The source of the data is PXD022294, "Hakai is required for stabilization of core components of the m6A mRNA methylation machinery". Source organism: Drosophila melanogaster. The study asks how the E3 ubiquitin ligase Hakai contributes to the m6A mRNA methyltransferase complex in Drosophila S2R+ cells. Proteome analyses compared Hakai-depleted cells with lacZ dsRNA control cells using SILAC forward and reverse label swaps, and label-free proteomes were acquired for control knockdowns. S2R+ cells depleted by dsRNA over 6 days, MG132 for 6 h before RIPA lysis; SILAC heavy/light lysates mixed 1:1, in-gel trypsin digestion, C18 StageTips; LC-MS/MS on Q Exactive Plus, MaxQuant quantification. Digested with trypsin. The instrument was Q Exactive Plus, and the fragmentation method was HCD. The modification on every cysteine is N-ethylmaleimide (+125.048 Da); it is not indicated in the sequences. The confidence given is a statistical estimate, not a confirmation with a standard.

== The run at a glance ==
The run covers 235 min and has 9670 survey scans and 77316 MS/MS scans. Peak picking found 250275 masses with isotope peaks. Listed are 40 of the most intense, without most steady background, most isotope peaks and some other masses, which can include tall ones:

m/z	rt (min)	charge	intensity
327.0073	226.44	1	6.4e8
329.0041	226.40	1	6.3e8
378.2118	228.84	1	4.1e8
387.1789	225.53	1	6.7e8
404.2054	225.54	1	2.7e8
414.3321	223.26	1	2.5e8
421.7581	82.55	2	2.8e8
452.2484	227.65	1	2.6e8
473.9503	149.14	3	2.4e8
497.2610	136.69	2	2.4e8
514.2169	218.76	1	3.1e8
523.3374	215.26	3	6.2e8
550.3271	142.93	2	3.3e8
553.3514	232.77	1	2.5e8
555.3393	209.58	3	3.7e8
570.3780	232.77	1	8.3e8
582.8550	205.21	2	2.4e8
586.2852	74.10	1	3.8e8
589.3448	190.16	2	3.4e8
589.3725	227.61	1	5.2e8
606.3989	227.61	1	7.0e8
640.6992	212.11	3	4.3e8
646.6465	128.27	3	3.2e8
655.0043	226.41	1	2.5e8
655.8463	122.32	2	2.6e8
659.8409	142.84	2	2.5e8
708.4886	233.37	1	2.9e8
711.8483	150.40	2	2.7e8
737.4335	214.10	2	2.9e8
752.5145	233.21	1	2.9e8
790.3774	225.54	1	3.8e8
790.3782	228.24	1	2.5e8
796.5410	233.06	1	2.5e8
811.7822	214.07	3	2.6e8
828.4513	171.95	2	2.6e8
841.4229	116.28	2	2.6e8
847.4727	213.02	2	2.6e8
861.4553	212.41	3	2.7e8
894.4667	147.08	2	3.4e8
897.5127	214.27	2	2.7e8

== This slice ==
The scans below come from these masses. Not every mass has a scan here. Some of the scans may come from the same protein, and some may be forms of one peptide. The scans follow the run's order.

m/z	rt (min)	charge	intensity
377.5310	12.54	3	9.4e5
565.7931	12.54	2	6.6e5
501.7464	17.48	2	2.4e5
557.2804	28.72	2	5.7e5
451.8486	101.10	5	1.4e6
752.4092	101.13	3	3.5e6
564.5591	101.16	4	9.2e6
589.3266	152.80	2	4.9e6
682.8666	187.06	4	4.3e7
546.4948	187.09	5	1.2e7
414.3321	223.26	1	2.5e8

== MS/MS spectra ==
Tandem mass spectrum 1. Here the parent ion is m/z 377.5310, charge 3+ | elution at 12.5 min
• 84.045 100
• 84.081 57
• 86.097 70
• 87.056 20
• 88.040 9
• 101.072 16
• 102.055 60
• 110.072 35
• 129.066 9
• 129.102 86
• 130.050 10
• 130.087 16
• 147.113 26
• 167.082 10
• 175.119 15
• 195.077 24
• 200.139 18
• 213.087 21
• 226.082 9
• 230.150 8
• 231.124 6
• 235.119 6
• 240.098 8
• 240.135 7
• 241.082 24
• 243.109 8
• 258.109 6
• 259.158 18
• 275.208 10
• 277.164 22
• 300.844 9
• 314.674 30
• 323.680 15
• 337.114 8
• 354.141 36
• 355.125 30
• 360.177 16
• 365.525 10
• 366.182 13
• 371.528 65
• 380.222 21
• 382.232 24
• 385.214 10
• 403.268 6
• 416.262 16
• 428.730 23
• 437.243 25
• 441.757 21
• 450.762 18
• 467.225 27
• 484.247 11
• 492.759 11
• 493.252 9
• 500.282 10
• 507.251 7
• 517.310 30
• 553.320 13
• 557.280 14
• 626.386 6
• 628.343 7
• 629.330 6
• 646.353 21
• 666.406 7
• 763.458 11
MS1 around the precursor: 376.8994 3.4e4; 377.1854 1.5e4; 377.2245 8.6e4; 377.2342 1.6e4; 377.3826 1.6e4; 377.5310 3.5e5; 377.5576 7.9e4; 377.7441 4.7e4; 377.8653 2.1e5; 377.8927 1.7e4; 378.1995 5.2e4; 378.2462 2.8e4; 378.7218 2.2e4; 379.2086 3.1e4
Peak labels: y1 +K at 147.113; y2 +K at 275.208; y3 +Q at 403.268; y4 +N at 517.310; y4 2+ at 259.158; y5 +E at 646.353; y5 2+ at 323.680; y6 2+ +L at 380.222; y7 2+ +N at 437.243; b2 +QE at 258.109; y1-H2O at 129.102; y1-NH3 at 130.087; y4-NH3 at 500.282; y5-H2O at 628.343; y5-NH3 at 629.330; y5-H2O 2+ at 314.674; y7-NH3 2+ at 428.730; y8-H2O 2+ at 492.759; y8-NH3 2+ at 493.252; b2-H2O at 240.098; b2-NH3 at 241.082; b3-H2O at 354.141; b3-NH3 at 355.125; b4-H2O at 467.225; a1 at 101.072; prec-H2O 3+ at 371.528; int(NQ) at 243.109; imm E-H2O at 84.045; imm K-NH3 at 84.081; imm L/I at 86.097; imm N at 87.056; imm E at 102.055
Proposed peptide: QENLENQKK
Estimated confidence: 99%
Other candidates: none close
Protein: Kinesin heavy chain (Khc, P17210)

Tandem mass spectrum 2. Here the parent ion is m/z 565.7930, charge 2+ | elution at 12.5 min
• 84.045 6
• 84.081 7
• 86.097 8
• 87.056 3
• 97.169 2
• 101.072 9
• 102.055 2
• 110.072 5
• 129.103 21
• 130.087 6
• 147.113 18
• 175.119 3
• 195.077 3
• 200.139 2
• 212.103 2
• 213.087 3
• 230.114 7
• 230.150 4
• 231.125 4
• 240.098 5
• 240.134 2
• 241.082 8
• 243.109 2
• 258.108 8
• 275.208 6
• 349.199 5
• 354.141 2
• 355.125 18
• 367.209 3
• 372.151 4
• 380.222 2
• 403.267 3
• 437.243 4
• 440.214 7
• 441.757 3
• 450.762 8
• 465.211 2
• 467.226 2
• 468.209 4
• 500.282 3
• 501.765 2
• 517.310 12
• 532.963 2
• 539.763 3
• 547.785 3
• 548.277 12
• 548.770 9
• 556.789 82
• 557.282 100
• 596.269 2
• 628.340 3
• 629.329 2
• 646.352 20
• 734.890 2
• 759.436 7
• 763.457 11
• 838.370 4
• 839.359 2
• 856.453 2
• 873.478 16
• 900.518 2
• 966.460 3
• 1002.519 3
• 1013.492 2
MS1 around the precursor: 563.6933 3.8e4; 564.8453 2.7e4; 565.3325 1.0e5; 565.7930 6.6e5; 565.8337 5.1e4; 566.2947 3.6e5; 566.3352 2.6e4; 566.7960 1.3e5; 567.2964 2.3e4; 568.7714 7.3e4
The same neutral mass as scan 1, at another charge and at about the same time. Recurring here: scan 1's b2, y1, y2, y3, y4, y5, y6 2+ and y7 2+.
Peak labels: y1 +K at 147.113; y2 +K at 275.208; y3 +Q at 403.267; y4 +N at 517.310; y5 +E at 646.352; y6 +L at 759.436; y6 2+ at 380.222; y7 +N at 873.478; y7 2+ at 437.243; y8 +E at 1002.519; y8 2+ at 501.765; b2 +QE at 258.108; b3 +N at 372.151; y1-H2O at 129.103; y1-NH3 at 130.087; y4-NH3 at 500.282; y5-H2O at 628.340; y5-NH3 at 629.329; y7-NH3 at 856.453; b2-H2O at 240.098; b2-NH3 at 241.082; b3-H2O at 354.141; b3-NH3 at 355.125; b4-H2O at 467.226; b4-NH3 at 468.209; b5-H2O at 596.269; b7-H2O at 838.370; b7-NH3 at 839.359; b8-H2O at 966.460; a1 at 101.072; a2 at 230.114; prec-H2O 2+ at 556.789; prec-NH3 2+ at 557.282; int(NQ) at 243.109; imm E-H2O at 84.045; imm K-NH3 at 84.081; imm L/I at 86.097; imm N at 87.056; imm E at 102.055
Proposed peptide: QENLENQKK
Estimated confidence: 99%
Other candidates: none close
Protein: Kinesin heavy chain (Khc, P17210)

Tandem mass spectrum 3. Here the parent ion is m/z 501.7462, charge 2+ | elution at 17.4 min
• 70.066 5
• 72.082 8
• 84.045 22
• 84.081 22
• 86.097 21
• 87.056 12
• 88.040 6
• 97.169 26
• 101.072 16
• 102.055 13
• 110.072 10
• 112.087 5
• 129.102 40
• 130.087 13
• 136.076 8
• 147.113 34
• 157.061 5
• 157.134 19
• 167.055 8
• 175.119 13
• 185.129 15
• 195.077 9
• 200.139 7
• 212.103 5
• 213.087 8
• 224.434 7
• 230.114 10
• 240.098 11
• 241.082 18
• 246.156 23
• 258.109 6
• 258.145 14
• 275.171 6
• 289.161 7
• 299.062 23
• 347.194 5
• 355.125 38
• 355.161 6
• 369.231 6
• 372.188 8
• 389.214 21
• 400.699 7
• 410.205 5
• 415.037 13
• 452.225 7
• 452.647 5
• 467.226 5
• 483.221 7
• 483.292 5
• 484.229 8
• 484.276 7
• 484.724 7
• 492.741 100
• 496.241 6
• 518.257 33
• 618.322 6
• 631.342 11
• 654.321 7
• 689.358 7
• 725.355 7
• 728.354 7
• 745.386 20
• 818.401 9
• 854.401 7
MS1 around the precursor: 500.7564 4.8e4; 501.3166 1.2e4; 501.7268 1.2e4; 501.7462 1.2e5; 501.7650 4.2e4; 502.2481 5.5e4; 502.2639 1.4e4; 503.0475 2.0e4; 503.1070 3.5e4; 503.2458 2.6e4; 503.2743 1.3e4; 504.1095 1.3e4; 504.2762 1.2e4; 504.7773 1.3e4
Against scan 1, this peptide measures about 128.09 Da lighter. Shared peaks include that scan's b2 and y1. Moved by the same mass: scan 1's y3 to 275.171 (y2 here), y4 to 389.214 (y3 here), y5 to 518.257 (y4 here).
Peak labels: y1 +K at 147.113; y2 +Q at 275.171; y3 +N at 389.214; y4 +E at 518.257; y5 +L at 631.342; y6 +N at 745.386; b2 +QE at 258.109; y1-H2O at 129.102; y1-NH3 at 130.087; y2-NH3 at 258.145; y3-NH3 at 372.188; y6-NH3 at 728.354; b2-H2O at 240.098; b2-NH3 at 241.082; b3-NH3 at 355.125; b4-H2O at 467.226; a1 at 101.072; a2 at 230.114; prec-H2O 2+ at 492.741; imm E-H2O at 84.045; imm K-NH3 at 84.081; imm L/I at 86.097; imm N at 87.056; imm E at 102.055
Proposed peptide: QENLENQK
Estimated confidence: 99%
Other candidates: none close
Protein: Kinesin heavy chain (Khc, P17210)

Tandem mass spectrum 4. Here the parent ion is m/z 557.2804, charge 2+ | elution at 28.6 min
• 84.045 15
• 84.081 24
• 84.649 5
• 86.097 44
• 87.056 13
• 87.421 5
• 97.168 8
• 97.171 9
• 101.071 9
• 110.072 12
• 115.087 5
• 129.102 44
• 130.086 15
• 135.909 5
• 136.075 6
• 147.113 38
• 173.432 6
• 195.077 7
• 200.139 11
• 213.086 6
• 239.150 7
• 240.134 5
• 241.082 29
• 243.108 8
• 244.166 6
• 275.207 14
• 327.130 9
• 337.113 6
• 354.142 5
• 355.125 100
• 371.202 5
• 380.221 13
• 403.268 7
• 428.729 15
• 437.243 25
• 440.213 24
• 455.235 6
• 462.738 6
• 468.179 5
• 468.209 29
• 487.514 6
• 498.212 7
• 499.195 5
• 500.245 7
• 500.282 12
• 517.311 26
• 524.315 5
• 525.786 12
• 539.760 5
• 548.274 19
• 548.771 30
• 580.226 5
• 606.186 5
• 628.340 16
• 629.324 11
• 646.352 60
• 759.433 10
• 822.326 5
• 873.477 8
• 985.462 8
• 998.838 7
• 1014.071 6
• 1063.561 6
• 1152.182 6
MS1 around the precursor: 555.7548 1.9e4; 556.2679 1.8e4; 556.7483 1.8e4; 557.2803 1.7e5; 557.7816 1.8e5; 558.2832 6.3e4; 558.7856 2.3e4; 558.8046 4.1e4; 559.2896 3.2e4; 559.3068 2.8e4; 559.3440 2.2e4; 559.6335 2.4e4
Compared with scan 1, the neutral mass is about 17.02 Da lighter. Shared peaks include scan 1's y1, y2, y3, y4, y5, y6 2+ and y7 2+. Shifted by that mass: that scan's b2 to 241.082.
Peak labels: y1 +K at 147.113; y2 +K at 275.207; y3 +Q at 403.268; y4 +N at 517.311; y5 +E at 646.352; y6 +L at 759.433; y6 2+ at 380.221; y7 +N at 873.477; y7 2+ at 437.243; b2 +(-17.03)-QE at 241.082; b3 +N at 355.125; b4 +L at 468.209; y1-H2O at 129.102; y1-NH3 at 130.086; y4-NH3 at 500.282; y5-H2O at 628.340; y5-NH3 at 629.324; y7-NH3 2+ at 428.729; b3-H2O at 337.113; b5-NH3 at 580.226; b7-NH3 at 822.326; a1 at 84.045; a2 at 213.086; a3 at 327.130; a4 at 440.213; prec-H2O 2+ at 548.274; prec-NH3 2+ at 548.771; int(NQ) at 243.108; int(NQK) at 371.202; int(ENQK) at 500.245; imm K-NH3 at 84.081; imm L/I at 86.097; imm N at 87.056; imm Q at 101.071
Proposed peptide: (-17.03)-QENLENQKK
Estimated confidence: 99%
Other candidates: none close
Protein: Kinesin heavy chain (Khc, P17210)

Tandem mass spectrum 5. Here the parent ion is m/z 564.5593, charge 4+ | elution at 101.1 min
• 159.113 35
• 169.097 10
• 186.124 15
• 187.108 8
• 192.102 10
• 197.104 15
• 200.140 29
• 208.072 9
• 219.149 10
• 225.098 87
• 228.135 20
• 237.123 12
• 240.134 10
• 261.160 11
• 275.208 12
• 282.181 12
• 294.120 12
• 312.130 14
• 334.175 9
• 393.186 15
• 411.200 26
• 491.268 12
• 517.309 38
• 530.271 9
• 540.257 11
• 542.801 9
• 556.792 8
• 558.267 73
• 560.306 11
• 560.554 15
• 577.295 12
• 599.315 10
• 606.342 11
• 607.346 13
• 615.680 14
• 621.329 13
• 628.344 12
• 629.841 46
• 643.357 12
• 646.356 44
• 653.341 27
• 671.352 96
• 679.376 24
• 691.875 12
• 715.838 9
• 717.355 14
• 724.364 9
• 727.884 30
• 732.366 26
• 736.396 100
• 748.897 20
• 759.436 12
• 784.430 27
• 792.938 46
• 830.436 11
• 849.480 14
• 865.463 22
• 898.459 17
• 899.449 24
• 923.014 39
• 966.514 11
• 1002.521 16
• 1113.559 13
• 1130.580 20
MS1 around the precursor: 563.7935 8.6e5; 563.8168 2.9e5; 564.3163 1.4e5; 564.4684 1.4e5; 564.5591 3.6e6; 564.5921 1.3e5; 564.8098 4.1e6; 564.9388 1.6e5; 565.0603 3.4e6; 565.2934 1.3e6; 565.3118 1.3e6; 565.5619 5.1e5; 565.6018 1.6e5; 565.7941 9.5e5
Relative to scan 2, the neutral mass is about 1124.64 Da heavier. The peaks in common include that scan's y2, y4, y5, y6 and y8.
Peak labels: y2 +KK at 275.208; y4 +NQ at 517.309; y5 +E at 646.356; y6 +L at 759.436; y8 +EN at 1002.521; y9 +Q at 1130.580; y10 2+ +K at 629.841; y11 2+ +V at 679.376; y12 2+ +N at 736.396; y12 3+ at 491.268; y13 2+ +I at 792.938; y14 2+ +L at 849.480; y15 2+ +F at 923.014; y15 3+ at 615.680; y18 4+ +HSV at 542.801; b2 +SH at 225.098; b3 +S at 312.130; b4 +V at 411.200; b5 +F at 558.267; b6 +L at 671.352; b7 +I at 784.430; b12 2+ at 691.875; b13 2+ +N at 748.897; y5-H2O at 628.344; y9-NH3 at 1113.559; y9-H2O 2+ at 556.792; y10-NH3 2+ at 621.329; y12-NH3 2+ at 727.884; b3-H2O at 294.120; b4-H2O at 393.186; b5-H2O at 540.257; b6-H2O at 653.341; a2 at 197.104; a5 at 530.271; a6 at 643.357; prec-NH3 4+ at 560.306; int(SV-CO) at 159.113; int(SV-H2O) at 169.097; int(SV) at 187.108; int(IN-CO) at 200.140; int(IN) at 228.135; int(FL) at 261.160; int(SVF) at 334.175; prec-NH3 4+ isotope at 560.554
Proposed peptide: SHSVFLINVKQENLENQKK
Estimated confidence: 99%
Other candidates: none close
Protein: Kinesin heavy chain (Khc, P17210)

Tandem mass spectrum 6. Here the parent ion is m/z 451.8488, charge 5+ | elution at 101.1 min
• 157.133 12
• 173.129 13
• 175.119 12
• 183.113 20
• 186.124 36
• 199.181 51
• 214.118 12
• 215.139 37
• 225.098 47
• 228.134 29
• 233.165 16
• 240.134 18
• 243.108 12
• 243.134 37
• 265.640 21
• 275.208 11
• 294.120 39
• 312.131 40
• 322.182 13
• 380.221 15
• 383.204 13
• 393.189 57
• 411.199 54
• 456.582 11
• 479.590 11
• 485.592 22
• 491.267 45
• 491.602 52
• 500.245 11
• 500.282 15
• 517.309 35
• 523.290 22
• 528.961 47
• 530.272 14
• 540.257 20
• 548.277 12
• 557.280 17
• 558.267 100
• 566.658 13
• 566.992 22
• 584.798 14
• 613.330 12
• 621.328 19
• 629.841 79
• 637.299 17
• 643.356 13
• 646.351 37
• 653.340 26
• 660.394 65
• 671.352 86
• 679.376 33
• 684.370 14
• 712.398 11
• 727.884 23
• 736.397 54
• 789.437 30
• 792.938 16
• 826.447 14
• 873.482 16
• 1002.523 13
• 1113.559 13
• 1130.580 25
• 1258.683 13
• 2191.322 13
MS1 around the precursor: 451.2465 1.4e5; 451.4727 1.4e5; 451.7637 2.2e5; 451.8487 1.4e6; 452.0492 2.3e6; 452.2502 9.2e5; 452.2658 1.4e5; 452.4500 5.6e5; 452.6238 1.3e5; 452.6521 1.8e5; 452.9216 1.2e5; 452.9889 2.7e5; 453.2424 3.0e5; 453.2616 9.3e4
The same neutral mass as scan 5, in a different charge state and at about the same time. Shared peaks include that scan's y5, y8, y9, y10 2+, y11 2+, y12 2+, y12 3+ and y13 2+.
Peak labels: y2 +KK at 275.208; y4 +NQ at 517.309; y5 +E at 646.351; y6 2+ +L at 380.221; y7 +N at 873.482; y8 +E at 1002.523; y9 +Q at 1130.580; y10 +K at 1258.683; y10 2+ at 629.841; y11 2+ +V at 679.376; y12 2+ +N at 736.397; y12 3+ at 491.267; y13 2+ +I at 792.938; y13 3+ at 528.961; y14 3+ +L at 566.658; b2 +SH at 225.098; b3 +S at 312.131; b4 +V at 411.199; b5 +F at 558.267; b6 +L at 671.352; y4-NH3 at 500.282; y9-NH3 at 1113.559; y9-NH3 2+ at 557.280; y10-NH3 2+ at 621.328; y12-NH3 2+ at 727.884; b3-H2O at 294.120; b4-H2O at 393.189; b5-H2O at 540.257; b6-H2O at 653.340; a4 at 383.204; a5 at 530.272; a6 at 643.356; int(NV-CO) at 186.124; int(NV) at 214.118; int(LE-CO) at 215.139; int(IN) at 228.134; int(NQ) at 243.108; int(LE) at 243.134; int(KQEN) at 500.245; y12 3+ isotope at 491.602; y14 3+ isotope at 566.992
Proposed peptide: SHSVFLINVKQENLENQKK
Estimated confidence: 99%
Other candidates: none close
Protein: Kinesin heavy chain (Khc, P17210)

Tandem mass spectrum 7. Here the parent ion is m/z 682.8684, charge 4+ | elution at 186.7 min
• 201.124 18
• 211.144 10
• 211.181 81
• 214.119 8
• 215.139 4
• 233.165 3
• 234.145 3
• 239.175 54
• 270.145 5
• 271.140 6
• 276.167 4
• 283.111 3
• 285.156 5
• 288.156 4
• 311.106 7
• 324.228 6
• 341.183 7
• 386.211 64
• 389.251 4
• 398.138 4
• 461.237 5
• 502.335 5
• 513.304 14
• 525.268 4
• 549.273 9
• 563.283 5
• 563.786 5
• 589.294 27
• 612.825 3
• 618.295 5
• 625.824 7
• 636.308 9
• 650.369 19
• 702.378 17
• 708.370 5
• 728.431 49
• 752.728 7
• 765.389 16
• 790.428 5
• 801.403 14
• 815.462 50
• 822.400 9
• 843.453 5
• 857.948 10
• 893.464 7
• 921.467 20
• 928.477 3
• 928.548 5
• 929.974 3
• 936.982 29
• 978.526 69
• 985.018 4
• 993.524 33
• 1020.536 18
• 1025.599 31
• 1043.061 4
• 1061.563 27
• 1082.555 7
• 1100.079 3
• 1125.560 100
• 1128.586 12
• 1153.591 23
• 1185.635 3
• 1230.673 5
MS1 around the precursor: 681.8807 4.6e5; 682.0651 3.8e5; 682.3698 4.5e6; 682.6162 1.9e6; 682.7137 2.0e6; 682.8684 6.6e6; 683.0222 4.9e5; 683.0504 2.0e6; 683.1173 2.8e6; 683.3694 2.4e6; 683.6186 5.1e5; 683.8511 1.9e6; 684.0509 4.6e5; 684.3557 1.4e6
Peak labels: y2 +SK at 234.145; y6 at 765.389; y12 2+ at 708.370; y14 2+ +AD at 801.403; y15 2+ +L at 857.948; y16 2+ +A at 893.464; y17 2+ +S at 936.982; y18 2+ +I at 993.524; y19 2+ +V at 1043.061; y20 2+ +N at 1100.079; y21 2+ +G at 1128.586; y21 3+ at 752.728; y22 3+ +L at 790.428; b2 +SL at 201.124; b3 +S at 288.156; y17-NH3 2+ at 928.477; y18-NH3 2+ at 985.018; b3-H2O at 270.145; b4-H2O at 341.183
Proposed peptide: SLSALGNVISALADGNKTHIPYRDSK as its M+1 isotope
Estimated confidence: 99%
Other candidates: none close
Protein: Kinesin heavy chain (Khc, P17210)

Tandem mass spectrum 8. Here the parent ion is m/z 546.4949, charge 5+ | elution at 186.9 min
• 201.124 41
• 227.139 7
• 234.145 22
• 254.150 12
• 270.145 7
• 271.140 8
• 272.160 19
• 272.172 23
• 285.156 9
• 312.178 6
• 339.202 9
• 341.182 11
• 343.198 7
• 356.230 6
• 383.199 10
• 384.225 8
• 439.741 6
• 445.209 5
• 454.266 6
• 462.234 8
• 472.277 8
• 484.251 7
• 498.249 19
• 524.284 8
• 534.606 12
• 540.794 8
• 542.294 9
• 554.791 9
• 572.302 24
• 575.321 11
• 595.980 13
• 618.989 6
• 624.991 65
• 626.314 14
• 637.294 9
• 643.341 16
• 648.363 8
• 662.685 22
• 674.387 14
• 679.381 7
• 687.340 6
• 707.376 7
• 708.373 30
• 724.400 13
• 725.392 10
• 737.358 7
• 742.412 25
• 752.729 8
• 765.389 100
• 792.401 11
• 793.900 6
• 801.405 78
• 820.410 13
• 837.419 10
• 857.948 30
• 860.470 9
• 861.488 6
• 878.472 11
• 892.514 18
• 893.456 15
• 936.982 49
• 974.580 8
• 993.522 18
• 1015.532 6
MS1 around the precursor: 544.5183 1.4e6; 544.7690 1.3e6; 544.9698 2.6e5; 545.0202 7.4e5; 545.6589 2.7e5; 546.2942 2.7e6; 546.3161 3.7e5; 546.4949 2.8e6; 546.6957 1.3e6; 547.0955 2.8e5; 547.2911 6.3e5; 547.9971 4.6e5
Peak labels: y2 +SK at 234.145; y6 at 765.389; y6 2+ at 383.199; y7 +I at 878.472; y7 2+ at 439.741; y8 +H at 1015.532; y12 2+ at 708.373; y14 2+ +AD at 801.405; y14 3+ at 534.606; y15 2+ +L at 857.948; y15 3+ at 572.302; y16 3+ +A at 595.980; y17 2+ +S at 936.982; y17 3+ at 624.991; y18 2+ +I at 993.522; y18 3+ at 662.685; y21 3+ +GNV at 752.729; b2 +SL at 201.124; b5 +SAL at 472.277; b7 +GN at 643.341; b8 +V at 742.412; y7-H2O at 860.470; y14-H2O 2+ at 792.401; b3-H2O at 270.145; b4-H2O at 341.182; b5-H2O at 454.266; b7-NH3 at 626.314; b8-H2O at 724.400; int(LSA-H2O) at 254.150; int(GNV) at 271.140; int(LSA) at 272.160; int(LGN) at 285.156; int(SALA) at 343.198; int(LGNV) at 384.225
Proposed peptide: SLSALGNVISALADGNKTHIPYRDSK as its M+1 isotope
Estimated confidence: 99%
Other candidates: none close
Protein: Kinesin heavy chain (Khc, P17210)

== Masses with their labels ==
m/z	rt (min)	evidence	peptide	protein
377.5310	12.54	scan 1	QENLENQKK	Khc
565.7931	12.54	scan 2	QENLENQKK	Khc
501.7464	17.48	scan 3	QENLENQK	Khc
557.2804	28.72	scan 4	(-17.03)-QENLENQKK	Khc
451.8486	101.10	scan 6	SHSVFLINVKQENLENQKK	Khc
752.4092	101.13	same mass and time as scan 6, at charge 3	SHSVFLINVKQENLENQKK	Khc
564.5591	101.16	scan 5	SHSVFLINVKQENLENQKK	Khc
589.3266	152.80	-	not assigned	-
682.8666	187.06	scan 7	SLSALGNVISALADGNKTHIPYRDSK as its M+1 isotope	Khc
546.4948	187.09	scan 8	SLSALGNVISALADGNKTHIPYRDSK as its M+1 isotope	Khc
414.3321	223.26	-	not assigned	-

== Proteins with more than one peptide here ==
- Scans 1, 2, 3, 4, 5, 6, 7 and 8: 4 peptides of Kinesin heavy chain (Khc, P17210). These scans cover residues 211-229 and 264-289 of its 975 residues.